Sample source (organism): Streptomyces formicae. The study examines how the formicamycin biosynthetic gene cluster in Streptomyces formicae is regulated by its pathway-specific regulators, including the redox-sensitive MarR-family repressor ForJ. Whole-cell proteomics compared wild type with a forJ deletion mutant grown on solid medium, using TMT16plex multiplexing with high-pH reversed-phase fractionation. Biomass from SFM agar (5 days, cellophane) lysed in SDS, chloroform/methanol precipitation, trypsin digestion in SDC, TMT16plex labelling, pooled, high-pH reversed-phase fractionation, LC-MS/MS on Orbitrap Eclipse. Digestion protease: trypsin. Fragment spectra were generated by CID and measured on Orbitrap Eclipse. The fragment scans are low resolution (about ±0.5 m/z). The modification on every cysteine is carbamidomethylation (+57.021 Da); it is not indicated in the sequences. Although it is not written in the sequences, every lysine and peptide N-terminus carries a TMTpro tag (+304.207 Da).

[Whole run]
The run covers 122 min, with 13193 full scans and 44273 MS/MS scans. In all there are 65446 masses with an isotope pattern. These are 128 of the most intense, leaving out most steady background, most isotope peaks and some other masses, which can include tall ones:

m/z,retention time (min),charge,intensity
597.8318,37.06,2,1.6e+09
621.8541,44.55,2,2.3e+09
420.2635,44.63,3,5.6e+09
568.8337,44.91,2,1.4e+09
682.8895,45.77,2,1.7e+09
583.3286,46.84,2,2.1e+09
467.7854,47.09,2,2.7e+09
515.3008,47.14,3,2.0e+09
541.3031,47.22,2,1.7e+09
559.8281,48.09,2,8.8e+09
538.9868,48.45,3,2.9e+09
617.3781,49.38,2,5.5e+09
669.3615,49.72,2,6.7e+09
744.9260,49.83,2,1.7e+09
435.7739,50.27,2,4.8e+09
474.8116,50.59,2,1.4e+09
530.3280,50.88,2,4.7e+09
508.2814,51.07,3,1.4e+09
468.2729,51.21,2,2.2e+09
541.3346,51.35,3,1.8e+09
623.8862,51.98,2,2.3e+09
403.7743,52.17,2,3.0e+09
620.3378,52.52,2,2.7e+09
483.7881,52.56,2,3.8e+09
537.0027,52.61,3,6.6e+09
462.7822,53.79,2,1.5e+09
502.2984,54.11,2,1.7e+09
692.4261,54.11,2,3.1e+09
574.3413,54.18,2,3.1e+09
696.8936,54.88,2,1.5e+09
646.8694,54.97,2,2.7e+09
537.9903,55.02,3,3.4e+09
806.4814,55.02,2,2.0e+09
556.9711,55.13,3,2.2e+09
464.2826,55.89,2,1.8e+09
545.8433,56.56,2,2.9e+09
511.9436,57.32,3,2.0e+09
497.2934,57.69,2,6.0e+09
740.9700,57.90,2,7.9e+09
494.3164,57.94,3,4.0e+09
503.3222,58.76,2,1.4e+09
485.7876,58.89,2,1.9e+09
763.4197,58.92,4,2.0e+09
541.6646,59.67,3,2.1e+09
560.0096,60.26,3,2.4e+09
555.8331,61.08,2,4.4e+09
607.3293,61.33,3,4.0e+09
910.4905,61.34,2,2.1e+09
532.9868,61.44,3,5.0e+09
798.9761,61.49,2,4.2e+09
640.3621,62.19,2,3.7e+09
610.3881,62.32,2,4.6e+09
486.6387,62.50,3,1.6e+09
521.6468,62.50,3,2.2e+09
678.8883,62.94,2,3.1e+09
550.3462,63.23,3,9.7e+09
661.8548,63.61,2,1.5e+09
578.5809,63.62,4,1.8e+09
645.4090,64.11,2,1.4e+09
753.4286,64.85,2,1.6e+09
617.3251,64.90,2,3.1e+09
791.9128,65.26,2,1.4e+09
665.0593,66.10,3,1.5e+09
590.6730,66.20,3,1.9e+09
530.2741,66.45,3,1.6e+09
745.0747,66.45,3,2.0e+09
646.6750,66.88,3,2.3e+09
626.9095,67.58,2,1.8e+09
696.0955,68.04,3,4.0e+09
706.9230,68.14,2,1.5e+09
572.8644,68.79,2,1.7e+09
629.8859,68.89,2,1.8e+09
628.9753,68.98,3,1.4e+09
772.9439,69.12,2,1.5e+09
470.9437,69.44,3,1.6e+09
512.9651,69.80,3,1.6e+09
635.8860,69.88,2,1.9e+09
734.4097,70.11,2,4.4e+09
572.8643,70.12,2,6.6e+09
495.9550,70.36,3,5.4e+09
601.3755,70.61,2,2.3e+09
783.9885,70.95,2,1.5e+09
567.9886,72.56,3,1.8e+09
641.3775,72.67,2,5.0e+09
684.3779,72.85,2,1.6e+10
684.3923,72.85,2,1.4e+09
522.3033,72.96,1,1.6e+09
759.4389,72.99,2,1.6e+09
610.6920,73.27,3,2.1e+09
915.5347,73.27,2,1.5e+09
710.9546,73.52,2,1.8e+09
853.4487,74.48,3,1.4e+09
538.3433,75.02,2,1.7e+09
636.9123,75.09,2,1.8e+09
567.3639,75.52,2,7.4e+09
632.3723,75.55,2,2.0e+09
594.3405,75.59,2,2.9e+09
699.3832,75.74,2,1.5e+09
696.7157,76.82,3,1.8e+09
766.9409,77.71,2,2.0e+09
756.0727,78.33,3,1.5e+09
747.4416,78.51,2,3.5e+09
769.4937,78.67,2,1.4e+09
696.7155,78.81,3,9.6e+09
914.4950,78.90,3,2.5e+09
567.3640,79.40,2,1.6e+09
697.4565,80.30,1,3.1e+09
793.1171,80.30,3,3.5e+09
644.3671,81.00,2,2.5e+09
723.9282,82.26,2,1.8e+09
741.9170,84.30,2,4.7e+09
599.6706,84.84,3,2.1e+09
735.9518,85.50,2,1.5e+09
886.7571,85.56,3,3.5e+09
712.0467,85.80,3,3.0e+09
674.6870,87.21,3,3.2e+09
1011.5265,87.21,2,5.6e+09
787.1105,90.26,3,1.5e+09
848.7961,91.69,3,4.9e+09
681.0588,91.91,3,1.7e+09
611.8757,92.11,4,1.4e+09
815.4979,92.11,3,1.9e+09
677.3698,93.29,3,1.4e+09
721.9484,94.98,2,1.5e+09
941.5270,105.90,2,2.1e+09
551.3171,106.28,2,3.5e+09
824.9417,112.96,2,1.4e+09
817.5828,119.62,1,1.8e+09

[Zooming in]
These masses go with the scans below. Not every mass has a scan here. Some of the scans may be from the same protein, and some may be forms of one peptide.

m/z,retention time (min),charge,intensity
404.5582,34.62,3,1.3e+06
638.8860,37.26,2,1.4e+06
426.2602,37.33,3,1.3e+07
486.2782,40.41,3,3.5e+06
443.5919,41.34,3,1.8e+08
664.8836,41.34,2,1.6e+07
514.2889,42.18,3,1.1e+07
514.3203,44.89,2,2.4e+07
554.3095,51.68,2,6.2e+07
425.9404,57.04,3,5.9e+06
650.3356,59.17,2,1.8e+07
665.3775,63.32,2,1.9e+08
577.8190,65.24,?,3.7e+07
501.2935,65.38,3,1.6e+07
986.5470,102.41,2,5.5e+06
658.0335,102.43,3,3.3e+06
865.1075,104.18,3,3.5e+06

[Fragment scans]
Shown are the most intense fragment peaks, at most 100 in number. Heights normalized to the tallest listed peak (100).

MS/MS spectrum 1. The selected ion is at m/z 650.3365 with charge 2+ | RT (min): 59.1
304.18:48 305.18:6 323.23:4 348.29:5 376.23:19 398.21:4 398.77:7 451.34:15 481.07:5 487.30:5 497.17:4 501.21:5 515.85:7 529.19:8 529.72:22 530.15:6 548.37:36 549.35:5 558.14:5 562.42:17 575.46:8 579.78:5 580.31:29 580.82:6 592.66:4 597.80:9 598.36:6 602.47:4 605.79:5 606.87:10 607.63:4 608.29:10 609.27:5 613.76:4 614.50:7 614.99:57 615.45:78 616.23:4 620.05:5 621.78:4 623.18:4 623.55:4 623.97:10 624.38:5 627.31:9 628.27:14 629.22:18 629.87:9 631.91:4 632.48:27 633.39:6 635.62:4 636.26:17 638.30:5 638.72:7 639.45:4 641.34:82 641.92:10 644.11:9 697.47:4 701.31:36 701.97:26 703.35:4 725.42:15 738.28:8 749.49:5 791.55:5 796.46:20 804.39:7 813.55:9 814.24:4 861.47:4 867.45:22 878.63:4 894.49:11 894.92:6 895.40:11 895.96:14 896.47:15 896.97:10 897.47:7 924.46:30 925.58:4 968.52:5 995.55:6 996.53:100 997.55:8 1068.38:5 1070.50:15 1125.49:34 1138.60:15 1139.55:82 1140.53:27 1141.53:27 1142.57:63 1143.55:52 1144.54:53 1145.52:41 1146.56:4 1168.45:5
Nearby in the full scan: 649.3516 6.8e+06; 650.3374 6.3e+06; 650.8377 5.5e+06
Assignment: AWYAAEER - 0.99
Source protein: NACHT domain-containing protein (KY5_1573, A0A291Q4E5)
Fragment assignments:
- 304.18: y2+
- 348.29: a1+
- 376.23: b1+
- 487.30: y4-NH3+
- 562.42: b2+
- 641.34: p-H2O++
- 697.47: a3+
- 725.42: b3+
- 738.28: y6+
- 796.46: b4+
- 867.45: b5+
- 924.46: y7+
- 925.58: y7+ 13C
- 968.52: a6+
- 996.53: b6+
- 997.55: b6+ 13C
- 1125.49: b7+

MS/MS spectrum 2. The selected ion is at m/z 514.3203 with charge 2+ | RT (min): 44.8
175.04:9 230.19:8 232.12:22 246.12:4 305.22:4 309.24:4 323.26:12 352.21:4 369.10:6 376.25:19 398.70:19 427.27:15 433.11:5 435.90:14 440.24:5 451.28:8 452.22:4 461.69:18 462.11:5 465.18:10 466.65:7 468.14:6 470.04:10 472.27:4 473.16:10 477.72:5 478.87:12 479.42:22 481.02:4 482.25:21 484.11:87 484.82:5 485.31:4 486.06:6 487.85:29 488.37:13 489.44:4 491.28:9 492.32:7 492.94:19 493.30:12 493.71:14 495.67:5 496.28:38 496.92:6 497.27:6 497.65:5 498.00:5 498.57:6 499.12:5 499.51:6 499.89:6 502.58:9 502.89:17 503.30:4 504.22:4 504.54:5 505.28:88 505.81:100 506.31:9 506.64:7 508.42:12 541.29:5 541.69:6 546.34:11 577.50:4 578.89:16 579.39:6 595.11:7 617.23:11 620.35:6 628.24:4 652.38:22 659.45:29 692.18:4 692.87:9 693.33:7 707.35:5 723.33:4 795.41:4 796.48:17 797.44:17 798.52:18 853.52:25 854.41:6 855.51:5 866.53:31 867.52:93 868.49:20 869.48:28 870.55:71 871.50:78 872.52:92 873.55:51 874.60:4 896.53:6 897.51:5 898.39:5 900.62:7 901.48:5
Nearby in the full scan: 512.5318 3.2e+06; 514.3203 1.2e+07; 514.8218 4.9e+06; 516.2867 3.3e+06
Assignment: AGLLHGR - 0.98
Source protein: Uncharacterized protein (KY5_0756, A0A291Q2T0)
Fragment assignments:
- 175.04: y1+
- 232.12: y2+
- 352.21: y3-NH3+
- 369.10: y3+
- 376.25: b1+
- 482.25: y4+
- 505.28: p-H2O++
- 546.34: b3+
- 652.38: y6+
- 659.45: b4+
- 796.48: b5+
- 853.52: b6+
- 854.41: b6+ 13C

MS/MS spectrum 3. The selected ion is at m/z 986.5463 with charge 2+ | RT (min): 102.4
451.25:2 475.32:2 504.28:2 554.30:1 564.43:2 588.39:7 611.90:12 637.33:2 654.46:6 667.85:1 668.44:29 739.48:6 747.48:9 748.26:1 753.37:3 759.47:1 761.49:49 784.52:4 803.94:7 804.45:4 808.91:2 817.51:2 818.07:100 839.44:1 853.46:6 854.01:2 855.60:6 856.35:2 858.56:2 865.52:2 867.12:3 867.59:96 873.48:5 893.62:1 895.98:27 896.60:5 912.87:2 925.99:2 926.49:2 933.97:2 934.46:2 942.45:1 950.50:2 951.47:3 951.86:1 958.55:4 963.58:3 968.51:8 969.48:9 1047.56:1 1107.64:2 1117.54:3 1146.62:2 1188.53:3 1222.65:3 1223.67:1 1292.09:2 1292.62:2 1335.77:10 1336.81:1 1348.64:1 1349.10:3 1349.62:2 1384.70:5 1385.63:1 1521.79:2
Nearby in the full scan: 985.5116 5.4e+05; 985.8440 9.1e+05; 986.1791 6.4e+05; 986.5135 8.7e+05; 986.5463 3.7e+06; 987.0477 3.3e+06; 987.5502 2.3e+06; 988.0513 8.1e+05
Assignment: GLLPVAHDDIWLVGY - 0.99
Source protein: Uncharacterized protein (KY5_0756, A0A291Q2T0)
Fragment assignments:
- 451.25: y4+
- 475.32: b2+
- 588.39: b3+
- 611.90: b9++
- 637.33: y5+
- 668.44: b10++ or b4-NH3+
- 761.49: b11++
- 784.52: b5+
- 818.07: b12++
- 855.60: b6+
- 867.59: b13++
- 895.98: b14++
- 1107.64: b8+
- 1117.54: y9+
- 1188.53: y10+
- 1222.65: b9+
- 1223.67: b9+ 13C
- 1335.77: b10+
- 1336.81: b10+ 13C
- 1384.70: y12+
- 1385.63: y12+ 13C
- 1521.79: b11+

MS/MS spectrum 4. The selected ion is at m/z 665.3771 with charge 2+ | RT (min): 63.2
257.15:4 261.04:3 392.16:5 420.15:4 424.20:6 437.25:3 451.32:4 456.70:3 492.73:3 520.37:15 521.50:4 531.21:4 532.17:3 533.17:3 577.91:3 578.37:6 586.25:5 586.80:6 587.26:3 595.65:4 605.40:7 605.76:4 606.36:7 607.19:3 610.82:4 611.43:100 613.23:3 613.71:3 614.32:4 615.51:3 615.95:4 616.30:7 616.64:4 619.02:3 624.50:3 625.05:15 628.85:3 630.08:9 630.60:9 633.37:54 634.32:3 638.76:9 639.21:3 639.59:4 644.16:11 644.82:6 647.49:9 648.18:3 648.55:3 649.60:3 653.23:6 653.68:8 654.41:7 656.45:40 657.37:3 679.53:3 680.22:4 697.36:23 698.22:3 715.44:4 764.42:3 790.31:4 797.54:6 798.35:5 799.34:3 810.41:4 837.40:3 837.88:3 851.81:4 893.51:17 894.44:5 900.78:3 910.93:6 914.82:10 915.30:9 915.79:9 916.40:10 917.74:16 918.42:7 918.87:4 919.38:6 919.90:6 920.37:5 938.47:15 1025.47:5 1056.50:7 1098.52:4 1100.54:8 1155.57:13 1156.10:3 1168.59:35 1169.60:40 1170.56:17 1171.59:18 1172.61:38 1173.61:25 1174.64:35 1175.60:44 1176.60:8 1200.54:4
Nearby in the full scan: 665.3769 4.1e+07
Assignment: SGAIPYYVR - 0.99
Source protein: S-adenosyl methyltransferase (KY5_6583c, A0A291QIR1)
Fragment assignments:
- 257.15: y2-NH3+
- 392.16: b1+
- 437.25: y3+
- 520.37: b3+
- 521.50: b3+ 13C
- 605.40: a4+
- 633.37: b4+
- 634.32: b4+ 13C
- 656.45: p-H2O++
- 697.36: y5+
- 698.22: y5+ 13C
- 810.41: y6+
- 893.51: b6+
- 894.44: b6+ 13C
- 938.47: y8+
- 1056.50: b7+
- 1155.57: b8+

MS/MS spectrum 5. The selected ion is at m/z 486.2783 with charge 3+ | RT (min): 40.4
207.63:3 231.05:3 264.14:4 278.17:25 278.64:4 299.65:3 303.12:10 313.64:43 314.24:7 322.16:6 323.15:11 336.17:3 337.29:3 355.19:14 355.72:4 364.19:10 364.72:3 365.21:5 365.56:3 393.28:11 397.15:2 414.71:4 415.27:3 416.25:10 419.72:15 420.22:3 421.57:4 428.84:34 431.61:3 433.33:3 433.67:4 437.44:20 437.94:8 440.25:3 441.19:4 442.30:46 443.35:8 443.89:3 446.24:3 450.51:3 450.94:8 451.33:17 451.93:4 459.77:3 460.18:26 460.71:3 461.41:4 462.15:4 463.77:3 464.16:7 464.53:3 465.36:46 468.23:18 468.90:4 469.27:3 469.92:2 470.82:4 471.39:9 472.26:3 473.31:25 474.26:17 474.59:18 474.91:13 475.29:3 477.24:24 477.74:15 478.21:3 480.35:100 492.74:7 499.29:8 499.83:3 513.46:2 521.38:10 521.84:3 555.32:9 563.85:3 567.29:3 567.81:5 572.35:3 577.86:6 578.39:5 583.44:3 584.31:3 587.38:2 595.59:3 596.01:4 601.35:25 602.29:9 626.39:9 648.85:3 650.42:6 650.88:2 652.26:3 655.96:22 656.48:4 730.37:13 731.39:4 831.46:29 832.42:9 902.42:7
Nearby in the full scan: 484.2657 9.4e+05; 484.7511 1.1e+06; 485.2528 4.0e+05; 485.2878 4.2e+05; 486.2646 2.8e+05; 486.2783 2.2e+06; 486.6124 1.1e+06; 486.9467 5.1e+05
Assignment: HLATEQGIRQ - 0.99
Source protein: S-adenosyl methyltransferase (KY5_6583c, A0A291QIR1)
Fragment assignments:
- 278.17: b2++
- 303.12: y2+
- 313.64: b3++
- 364.19: b4++
- 416.25: y3+
- 419.72: b5-H2O++
- 428.84: b5++
- 437.94: b9+++
- 442.30: b1+
- 443.35: b1+ 13C
- 473.31: y4+
- 480.35: p-H2O+++
- 521.38: b7++
- 555.32: b2+
- 601.35: y5+
- 602.29: y5+ 13C
- 626.39: b3+
- 655.96: b9++
- 730.37: y6+
- 731.39: y6+ 13C
- 831.46: y7+
- 832.42: y7+ 13C
- 902.42: y8+

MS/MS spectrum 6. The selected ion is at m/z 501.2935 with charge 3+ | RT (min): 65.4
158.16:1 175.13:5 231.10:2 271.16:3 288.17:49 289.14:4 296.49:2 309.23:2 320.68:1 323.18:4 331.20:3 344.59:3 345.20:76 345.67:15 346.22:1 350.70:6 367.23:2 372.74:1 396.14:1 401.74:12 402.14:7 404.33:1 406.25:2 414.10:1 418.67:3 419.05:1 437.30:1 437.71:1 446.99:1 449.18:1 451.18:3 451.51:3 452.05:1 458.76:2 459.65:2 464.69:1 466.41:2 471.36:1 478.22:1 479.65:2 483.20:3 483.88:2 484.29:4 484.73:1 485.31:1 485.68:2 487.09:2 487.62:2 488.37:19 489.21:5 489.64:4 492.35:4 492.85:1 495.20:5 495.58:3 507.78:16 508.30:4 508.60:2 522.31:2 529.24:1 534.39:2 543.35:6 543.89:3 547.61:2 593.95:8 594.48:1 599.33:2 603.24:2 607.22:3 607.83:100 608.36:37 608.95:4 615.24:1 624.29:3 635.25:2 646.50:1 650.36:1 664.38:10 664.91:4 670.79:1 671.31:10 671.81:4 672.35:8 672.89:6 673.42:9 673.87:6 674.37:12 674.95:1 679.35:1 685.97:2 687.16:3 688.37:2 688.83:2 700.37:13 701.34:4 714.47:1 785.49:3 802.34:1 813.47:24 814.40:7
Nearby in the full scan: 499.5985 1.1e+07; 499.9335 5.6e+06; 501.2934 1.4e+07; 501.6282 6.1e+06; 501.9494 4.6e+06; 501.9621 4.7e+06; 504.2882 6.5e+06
Assignment: RLDLPDAELR - 0.99
Source protein: Transcriptional regulator, TetR family (KY5_4515, A0A291QDJ6)
Fragment assignments:
- 175.13: y1+
- 271.16: y2-NH3+
- 288.17: y2+
- 345.20: b3++
- 350.70: y6++
- 401.74: b4++
- 488.37: y4+
- 489.21: y4+ 13C
- 507.78: b6++
- 543.35: b7++
- 607.83: b8++
- 664.38: b9++
- 700.37: y6+
- 701.34: y6+ 13C
- 785.49: b4-NH3+
- 813.47: y7+
- 814.40: y7+ 13C

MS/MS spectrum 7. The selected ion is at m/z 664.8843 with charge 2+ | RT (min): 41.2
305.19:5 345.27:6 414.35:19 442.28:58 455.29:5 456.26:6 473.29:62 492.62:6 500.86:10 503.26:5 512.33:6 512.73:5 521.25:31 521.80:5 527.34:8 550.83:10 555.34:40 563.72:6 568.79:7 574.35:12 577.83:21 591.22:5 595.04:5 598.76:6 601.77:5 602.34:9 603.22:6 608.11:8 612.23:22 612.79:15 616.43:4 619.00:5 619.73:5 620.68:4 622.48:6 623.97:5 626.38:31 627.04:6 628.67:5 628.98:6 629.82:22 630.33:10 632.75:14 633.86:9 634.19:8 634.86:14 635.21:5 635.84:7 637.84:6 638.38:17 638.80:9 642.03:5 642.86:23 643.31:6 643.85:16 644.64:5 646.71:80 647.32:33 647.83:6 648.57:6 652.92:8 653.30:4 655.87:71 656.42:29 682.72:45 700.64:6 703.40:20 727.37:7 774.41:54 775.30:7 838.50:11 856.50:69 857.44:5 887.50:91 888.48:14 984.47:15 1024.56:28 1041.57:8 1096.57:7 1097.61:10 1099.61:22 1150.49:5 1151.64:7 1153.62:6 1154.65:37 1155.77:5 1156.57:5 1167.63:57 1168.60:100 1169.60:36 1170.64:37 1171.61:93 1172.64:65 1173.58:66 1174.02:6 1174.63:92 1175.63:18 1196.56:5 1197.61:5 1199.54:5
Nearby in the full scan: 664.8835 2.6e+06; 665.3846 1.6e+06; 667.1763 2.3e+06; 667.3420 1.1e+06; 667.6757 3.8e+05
Compared with scan 5, the neutral mass is about 128.06 Da lighter. Recurring here: scan 5's b1+, b2+, b3+ and b7++. Moved by the same mass: that scan's y4+ to 345.27 (y3+ here), y5+ to 473.29 (y4+ here), y6+ to 602.34 (y5+ here), y7+ to 703.40 (y6+ here), y8+ to 774.41 (y7+ here).
Assignment: HLATEQGIR - 0.99
Source protein: S-adenosyl methyltransferase (KY5_6583c, A0A291QIR1)
Fragment assignments:
- 345.27: y3+
- 414.35: a1+
- 442.28: b1+
- 455.29: y4-H2O+
- 456.26: y4-NH3+
- 473.29: y4+
- 521.25: b7++
- 527.34: a2+
- 555.34: b2+
- 577.83: b8++
- 602.34: y5+
- 626.38: b3+
- 655.87: p-H2O++
- 703.40: y6+
- 727.37: b4+
- 774.41: y7+
- 775.30: y7+ 13C
- 838.50: b5-H2O+
- 856.50: b5+
- 857.44: b5+ 13C
- 887.50: y8+
- 888.48: y8+ 13C
- 984.47: b6+
- 1024.56: b7-NH3+
- 1041.57: b7+
- 1154.65: b8+
- 1155.77: b8+ 13C

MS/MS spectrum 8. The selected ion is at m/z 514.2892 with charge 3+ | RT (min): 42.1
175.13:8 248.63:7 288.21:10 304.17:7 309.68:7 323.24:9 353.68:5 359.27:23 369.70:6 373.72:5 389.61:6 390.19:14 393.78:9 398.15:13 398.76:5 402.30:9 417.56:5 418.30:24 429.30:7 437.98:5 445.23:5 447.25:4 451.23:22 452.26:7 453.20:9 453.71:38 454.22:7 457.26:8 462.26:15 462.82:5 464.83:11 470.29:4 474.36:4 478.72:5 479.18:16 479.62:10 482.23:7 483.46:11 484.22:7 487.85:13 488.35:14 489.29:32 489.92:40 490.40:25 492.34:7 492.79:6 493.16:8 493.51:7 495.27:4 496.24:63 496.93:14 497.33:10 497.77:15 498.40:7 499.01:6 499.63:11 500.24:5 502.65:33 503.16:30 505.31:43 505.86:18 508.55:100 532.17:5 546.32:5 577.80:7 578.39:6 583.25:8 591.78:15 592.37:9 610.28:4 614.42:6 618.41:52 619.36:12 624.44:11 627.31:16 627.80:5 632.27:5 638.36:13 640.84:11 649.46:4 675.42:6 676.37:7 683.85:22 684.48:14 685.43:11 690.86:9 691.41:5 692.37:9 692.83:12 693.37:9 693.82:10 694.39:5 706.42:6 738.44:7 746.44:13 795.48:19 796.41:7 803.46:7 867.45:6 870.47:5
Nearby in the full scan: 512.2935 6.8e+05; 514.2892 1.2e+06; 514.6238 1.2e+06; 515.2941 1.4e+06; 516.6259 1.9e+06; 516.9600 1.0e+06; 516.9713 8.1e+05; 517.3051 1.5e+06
Assignment: LAEQGNQHALR - 0.99
Source protein: NACHT domain-containing protein (KY5_1573, A0A291Q4E5)
Fragment assignments:
- 175.13: y1+
- 288.21: y2+
- 359.27: y3+
- 398.15: y7++
- 402.30: b5++
- 418.30: b1+
- 462.26: y8++
- 489.29: b2+
- 496.24: y4+
- 508.55: p-H2O+++
- 591.78: b8++
- 618.41: b3+
- 619.36: b3+ 13C
- 624.44: y5+
- 627.31: b9++
- 683.85: b10++
- 738.44: y6+
- 746.44: b4+
- 795.48: y7+
- 796.41: y7+ 13C
- 803.46: b5+

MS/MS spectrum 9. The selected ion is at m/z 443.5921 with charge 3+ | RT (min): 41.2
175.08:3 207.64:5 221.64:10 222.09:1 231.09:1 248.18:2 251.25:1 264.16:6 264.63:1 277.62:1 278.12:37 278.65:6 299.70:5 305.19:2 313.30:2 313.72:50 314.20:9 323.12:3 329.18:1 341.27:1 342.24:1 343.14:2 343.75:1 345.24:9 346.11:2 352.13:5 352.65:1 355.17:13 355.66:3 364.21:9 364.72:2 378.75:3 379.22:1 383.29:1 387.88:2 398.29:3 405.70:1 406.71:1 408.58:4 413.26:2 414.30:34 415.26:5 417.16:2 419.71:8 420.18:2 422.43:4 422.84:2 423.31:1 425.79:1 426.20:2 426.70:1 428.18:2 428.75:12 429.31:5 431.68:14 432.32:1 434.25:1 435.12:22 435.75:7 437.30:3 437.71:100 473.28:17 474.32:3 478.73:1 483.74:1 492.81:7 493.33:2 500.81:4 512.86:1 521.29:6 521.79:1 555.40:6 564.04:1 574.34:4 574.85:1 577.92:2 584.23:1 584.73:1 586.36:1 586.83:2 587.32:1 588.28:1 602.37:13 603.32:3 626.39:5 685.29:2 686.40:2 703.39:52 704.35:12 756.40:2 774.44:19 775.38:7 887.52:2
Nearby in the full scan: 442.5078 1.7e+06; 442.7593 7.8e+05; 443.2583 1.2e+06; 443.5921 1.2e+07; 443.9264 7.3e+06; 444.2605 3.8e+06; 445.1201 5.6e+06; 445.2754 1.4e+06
Same neutral mass as scan 7, at another charge and at about the same time. Shared peaks include scan 7's b2+, b3+, b7++, y3+, y4+, y5+, y6+ and y7+.
Assignment: HLATEQGIR - 0.99
Source protein: S-adenosyl methyltransferase (KY5_6583c, A0A291QIR1)
Fragment assignments:
- 175.08: y1+
- 221.64: b1++
- 278.12: b2++
- 313.72: b3++
- 345.24: y3+
- 352.13: y6++
- 355.17: b4-H2O++
- 364.21: b4++
- 387.88: y7++
- 414.30: a1+
- 428.75: b5++
- 437.71: p-H2O+++
- 473.28: y4+
- 474.32: y4+ 13C
- 492.81: b6++
- 521.29: b7++
- 555.40: b2+
- 602.37: y5+
- 603.32: y5+ 13C
- 626.39: b3+
- 703.39: y6+
- 704.35: y6+ 13C
- 756.40: y7-H2O+
- 774.44: y7+
- 775.38: y7+ 13C

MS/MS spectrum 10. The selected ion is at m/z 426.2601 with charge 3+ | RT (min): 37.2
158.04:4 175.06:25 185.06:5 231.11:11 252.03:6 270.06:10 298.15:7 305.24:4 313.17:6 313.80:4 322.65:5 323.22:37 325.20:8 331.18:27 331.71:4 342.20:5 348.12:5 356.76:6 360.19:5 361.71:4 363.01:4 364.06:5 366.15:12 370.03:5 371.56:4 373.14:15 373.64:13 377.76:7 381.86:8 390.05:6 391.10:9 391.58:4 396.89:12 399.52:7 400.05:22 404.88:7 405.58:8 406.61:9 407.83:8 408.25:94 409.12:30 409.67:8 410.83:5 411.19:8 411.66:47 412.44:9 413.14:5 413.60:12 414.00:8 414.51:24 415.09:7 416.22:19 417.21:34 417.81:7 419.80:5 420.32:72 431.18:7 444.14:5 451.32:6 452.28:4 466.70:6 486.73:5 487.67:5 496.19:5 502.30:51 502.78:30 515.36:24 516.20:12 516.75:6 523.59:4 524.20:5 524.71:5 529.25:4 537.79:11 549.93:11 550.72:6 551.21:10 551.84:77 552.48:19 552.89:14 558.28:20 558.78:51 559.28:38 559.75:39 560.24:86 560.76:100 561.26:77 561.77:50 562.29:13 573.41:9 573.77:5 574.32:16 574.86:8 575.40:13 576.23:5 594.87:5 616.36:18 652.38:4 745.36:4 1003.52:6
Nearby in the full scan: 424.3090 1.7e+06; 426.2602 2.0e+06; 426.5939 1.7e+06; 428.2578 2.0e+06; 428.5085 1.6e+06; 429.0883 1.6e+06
Assignment: RAETVAAVR - 0.99
Source protein: L-gulono-1,4-lactone oxidase (KY5_1402, A0A291Q3T0)
Fragment assignments:
- 175.06: y1+
- 231.11: b1++
- 331.18: b3++
- 381.86: b4++
- 416.22: y4+
- 420.32: p-H2O+++
- 502.30: b7++
- 515.36: y5+
- 551.84: b8++
- 616.36: y6+
- 1003.52: b7+

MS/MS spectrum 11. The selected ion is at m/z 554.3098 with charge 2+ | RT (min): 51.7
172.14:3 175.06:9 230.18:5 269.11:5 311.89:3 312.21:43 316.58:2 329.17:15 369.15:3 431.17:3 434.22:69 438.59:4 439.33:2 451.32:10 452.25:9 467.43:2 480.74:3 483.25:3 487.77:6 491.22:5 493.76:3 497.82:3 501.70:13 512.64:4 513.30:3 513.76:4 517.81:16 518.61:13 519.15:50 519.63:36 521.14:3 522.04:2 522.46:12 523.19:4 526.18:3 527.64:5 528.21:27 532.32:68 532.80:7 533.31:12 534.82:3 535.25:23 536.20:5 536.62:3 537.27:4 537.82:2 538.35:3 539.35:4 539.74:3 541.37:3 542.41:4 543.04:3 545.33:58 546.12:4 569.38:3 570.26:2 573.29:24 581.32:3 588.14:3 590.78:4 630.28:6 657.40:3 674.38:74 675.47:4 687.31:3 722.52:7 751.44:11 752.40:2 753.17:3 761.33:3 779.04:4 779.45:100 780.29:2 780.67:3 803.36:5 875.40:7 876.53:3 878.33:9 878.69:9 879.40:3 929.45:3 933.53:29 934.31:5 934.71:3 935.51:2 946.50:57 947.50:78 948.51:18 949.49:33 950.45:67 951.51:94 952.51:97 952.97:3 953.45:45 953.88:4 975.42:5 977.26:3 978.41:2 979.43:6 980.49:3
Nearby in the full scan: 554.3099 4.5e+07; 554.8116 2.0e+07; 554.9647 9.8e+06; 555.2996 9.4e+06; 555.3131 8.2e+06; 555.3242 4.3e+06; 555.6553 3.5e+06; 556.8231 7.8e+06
Assignment: ETPFPGR - 0.95
Source protein: Uncharacterized protein (KY5_0756, A0A291Q2T0)
Fragment assignments:
- 175.06: y1+
- 329.17: y3+
- 434.22: b1+
- 535.25: b2+
- 536.20: b2+ 13C
- 545.33: p-H2O++
- 573.29: y5+
- 674.38: y6+
- 675.47: y6+ 13C
- 751.44: a4+
- 761.33: b4-H2O+
- 779.45: b4+
- 780.29: b4+ 13C
- 933.53: b6+

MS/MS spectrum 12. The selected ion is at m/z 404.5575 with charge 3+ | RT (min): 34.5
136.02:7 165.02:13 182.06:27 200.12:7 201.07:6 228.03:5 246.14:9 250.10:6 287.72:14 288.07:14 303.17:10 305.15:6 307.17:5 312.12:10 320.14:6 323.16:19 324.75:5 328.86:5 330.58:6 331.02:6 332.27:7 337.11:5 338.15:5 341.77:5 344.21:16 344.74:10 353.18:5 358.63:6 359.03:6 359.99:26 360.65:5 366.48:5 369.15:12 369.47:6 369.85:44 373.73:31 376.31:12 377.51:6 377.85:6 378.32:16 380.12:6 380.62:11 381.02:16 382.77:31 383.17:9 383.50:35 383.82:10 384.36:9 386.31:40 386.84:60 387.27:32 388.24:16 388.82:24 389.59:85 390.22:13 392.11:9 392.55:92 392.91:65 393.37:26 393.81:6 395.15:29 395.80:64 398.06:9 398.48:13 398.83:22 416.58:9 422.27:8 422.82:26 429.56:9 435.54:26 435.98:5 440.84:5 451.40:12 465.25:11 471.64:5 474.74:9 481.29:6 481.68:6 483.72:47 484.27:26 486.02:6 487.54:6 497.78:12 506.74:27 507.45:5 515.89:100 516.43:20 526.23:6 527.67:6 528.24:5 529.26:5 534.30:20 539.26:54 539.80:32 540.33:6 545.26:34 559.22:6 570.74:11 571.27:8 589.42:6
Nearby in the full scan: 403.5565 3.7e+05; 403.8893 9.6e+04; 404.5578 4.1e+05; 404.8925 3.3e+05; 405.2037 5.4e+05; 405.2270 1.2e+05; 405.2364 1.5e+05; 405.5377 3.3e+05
Assignment: no peptide assigned

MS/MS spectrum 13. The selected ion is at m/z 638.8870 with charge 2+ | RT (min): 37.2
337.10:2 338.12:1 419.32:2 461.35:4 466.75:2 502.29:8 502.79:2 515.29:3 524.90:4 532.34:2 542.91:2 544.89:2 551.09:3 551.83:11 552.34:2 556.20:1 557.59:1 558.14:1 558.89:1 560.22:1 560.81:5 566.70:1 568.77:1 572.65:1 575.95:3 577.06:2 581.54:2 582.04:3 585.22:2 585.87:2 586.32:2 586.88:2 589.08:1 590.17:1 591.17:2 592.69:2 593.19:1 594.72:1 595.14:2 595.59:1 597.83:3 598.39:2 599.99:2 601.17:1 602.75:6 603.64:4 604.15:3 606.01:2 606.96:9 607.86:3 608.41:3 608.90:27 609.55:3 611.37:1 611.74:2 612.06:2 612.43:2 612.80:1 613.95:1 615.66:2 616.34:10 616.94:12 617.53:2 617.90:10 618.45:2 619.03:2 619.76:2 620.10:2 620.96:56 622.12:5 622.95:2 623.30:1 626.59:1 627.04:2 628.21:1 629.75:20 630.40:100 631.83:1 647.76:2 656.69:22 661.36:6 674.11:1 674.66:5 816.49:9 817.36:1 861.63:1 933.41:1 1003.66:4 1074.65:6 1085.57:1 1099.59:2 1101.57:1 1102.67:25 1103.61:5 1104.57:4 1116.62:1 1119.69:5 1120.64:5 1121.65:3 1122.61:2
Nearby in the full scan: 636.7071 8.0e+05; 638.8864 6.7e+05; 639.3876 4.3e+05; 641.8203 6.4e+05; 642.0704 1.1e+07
The same neutral mass as scan 10, at another charge and at about the same time. The peaks in common include that scan's b7+, b7++, b8++ and y6+.
Assignment: RAETVAAVR - 0.99
Source protein: L-gulono-1,4-lactone oxidase (KY5_1402, A0A291Q3T0)
Fragment assignments:
- 461.35: b1+
- 502.29: b7++
- 551.83: b8++
- 616.34: y6+
- 629.75: p-H2O++
- 661.36: b3+
- 816.49: y8+
- 817.36: y8+ 13C
- 1003.66: b7+
- 1074.65: a8+
- 1102.67: b8+
- 1103.61: b8+ 13C

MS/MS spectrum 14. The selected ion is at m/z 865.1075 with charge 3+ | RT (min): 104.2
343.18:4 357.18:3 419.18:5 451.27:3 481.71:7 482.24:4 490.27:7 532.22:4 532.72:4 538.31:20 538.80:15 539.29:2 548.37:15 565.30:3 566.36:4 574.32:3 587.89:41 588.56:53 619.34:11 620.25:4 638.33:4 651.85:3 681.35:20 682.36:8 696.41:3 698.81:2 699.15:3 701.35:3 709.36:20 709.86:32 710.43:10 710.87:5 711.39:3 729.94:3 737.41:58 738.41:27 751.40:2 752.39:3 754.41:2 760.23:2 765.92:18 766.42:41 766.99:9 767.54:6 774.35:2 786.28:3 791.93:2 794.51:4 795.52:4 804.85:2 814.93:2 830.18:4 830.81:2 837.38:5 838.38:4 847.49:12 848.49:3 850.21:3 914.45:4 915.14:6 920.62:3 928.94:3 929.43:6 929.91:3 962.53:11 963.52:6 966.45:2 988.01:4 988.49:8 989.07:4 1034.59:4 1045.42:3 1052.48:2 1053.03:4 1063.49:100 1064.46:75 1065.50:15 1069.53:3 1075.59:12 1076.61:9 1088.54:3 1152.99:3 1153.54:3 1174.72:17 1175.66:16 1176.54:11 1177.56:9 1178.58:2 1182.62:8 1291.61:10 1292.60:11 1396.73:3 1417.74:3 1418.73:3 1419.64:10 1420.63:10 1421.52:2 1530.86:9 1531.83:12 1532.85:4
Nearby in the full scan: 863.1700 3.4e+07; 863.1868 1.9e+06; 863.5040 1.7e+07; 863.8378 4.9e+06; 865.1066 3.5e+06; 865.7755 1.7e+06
Assignment: FADVPQLVQDLPEAFEAEDR - 0.99
Source protein: Heat-inducible transcription repressor HrcA (hrcA, A0A291Q816)
Fragment assignments:
- 419.18: y3+
- 490.27: y4+
- 538.31: b7++
- 587.89: b8++
- 588.56: y10++
- 619.34: y5+
- 638.33: b3+
- 709.86: b10++
- 737.41: b4+
- 738.41: b4+ 13C
- 765.92: b11++
- 766.42: y6+
- 837.38: y7+
- 914.45: b14++
- 928.94: y16++
- 962.53: b6+
- 963.52: b6+ 13C
- 966.45: y8+
- 988.49: b15++
- 1045.42: y9-H2O+
- 1063.49: y9+
- 1064.46: y9+ 13C
- 1075.59: b7+
- 1076.61: b7+ 13C
- 1174.72: b8+
- 1175.66: b8+ 13C
- 1291.61: y11+
- 1417.74: b10+
- 1418.73: b10+ 13C
- 1419.64: y12+
- 1420.63: y12+ 13C
- 1530.86: b11+

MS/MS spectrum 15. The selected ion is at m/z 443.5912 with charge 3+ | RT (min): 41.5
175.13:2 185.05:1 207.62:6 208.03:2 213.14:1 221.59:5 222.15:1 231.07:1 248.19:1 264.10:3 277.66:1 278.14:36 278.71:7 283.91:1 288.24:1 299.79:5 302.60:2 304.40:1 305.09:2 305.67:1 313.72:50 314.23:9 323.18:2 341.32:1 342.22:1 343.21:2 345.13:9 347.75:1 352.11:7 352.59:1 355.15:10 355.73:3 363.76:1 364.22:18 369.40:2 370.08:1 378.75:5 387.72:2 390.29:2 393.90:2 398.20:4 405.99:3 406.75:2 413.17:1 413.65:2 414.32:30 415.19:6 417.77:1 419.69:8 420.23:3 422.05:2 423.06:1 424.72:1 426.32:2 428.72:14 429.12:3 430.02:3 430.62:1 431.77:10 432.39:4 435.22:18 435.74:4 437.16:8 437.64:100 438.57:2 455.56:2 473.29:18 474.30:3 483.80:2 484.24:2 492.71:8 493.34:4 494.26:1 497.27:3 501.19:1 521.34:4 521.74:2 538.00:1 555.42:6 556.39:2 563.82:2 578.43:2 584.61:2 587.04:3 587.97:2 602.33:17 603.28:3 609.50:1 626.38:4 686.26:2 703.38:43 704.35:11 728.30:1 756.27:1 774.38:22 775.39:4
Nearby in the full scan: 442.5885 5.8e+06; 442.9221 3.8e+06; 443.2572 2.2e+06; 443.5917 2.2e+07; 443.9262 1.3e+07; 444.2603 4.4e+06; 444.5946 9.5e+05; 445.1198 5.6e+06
The same neutral mass as scan 7, at another charge and at about the same time. Recurring here: scan 7's b2+, b3+, b7++, y3+, y4+, y5+, y6+ and y7+.
Assignment: HLATEQGIR - 0.99
Source protein: S-adenosyl methyltransferase (KY5_6583c, A0A291QIR1)
Fragment assignments:
- 175.13: y1+
- 221.59: b1++
- 278.14: b2++
- 313.72: b3++
- 345.13: y3+
- 355.15: b4-H2O++
- 364.22: b4++
- 414.32: a1+
- 419.69: b5-H2O++
- 428.72: b5++
- 435.22: y8-H2O++
- 437.64: p-H2O+++
- 473.29: y4+
- 474.30: y4+ 13C
- 521.34: b7++
- 555.42: b2+
- 556.39: b2+ 13C
- 602.33: y5+
- 603.28: y5+ 13C
- 626.38: b3+
- 703.38: y6+
- 704.35: y6+ 13C
- 774.38: y7+
- 775.39: y7+ 13C

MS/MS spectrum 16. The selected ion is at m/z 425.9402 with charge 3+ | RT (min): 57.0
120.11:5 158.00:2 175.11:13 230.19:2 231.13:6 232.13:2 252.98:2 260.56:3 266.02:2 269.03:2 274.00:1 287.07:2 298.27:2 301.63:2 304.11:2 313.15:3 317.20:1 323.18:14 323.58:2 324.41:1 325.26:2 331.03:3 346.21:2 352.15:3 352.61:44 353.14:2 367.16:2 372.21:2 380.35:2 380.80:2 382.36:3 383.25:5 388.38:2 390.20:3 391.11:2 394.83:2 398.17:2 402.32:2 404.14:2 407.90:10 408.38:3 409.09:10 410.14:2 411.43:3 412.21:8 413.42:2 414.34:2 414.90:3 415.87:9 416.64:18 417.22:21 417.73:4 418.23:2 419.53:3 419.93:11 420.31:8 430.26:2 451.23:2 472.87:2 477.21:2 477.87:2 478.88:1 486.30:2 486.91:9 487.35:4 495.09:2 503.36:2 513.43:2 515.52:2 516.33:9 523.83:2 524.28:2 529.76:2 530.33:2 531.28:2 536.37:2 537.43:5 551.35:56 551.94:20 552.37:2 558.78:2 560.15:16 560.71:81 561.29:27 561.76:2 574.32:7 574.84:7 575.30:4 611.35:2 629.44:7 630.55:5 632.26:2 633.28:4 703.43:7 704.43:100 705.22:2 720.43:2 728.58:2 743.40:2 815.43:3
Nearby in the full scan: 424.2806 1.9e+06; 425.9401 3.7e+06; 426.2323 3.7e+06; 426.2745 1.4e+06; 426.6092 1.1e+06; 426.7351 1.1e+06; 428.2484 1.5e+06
Assignment: RLITALER - 0.50; alternatively anything else - 0.50
Source protein: Uncharacterized protein (KY5_1559, A0A291Q517), if the peptide is right
Fragment assignments:
- 175.11: y1+
- 408.38: y7++
- 417.22: y3+
- 419.93: p-H2O+++
- 486.91: b6++
- 551.35: b7++
- 574.32: b2+
- 815.43: y7+

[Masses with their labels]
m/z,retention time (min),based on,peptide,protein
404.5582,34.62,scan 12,not assigned,-
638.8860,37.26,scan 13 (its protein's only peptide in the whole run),RAETVAAVR,"L-gulono-1,4-lactone oxidase (A0A291Q3T0) (rests on one peptide)"
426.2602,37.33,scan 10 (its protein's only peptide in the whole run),RAETVAAVR,"L-gulono-1,4-lactone oxidase (A0A291Q3T0) (rests on one peptide)"
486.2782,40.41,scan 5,HLATEQGIRQ,S-adenosyl methyltransferase (A0A291QIR1)
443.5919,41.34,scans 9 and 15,HLATEQGIR,S-adenosyl methyltransferase (A0A291QIR1)
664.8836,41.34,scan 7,HLATEQGIR,S-adenosyl methyltransferase (A0A291QIR1)
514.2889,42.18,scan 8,LAEQGNQHALR,NACHT domain-containing protein (A0A291Q4E5)
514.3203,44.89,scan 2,AGLLHGR,Uncharacterized protein (A0A291Q2T0)
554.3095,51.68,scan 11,ETPFPGR,Uncharacterized protein (A0A291Q2T0)
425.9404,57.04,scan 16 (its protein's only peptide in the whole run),RLITALER (only a guess),"Uncharacterized protein (A0A291Q517), if the peptide is right (rests on one peptide)"
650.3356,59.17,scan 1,AWYAAEER,NACHT domain-containing protein (A0A291Q4E5)
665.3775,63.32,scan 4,SGAIPYYVR,S-adenosyl methyltransferase (A0A291QIR1)
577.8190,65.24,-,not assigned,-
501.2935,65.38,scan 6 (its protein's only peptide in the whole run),RLDLPDAELR,"Transcriptional regulator, TetR family (A0A291QDJ6) (rests on one peptide)"
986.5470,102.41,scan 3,GLLPVAHDDIWLVGY,Uncharacterized protein (A0A291Q2T0)
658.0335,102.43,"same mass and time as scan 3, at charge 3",GLLPVAHDDIWLVGY,Uncharacterized protein (A0A291Q2T0)
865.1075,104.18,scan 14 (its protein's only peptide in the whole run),FADVPQLVQDLPEAFEAEDR,hrcA (rests on one peptide)

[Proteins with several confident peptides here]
- Scans 1 and 8: 2 peptides of NACHT domain-containing protein (KY5_1573, A0A291Q4E5). These scans cover residues 627-637 and 808-815 of its 1107 residues.
- Scans 2, 3 and 11: 3 peptides of Uncharacterized protein (KY5_0756, A0A291Q2T0). These scans cover residues 139-145, 173-179 and 237-251 of its 371 residues.
- Scans 4, 5, 7, 9 and 15: 3 peptides of S-adenosyl methyltransferase (KY5_6583c, A0A291QIR1). These scans cover residues 84-93 and 228-236 of its 281 residues.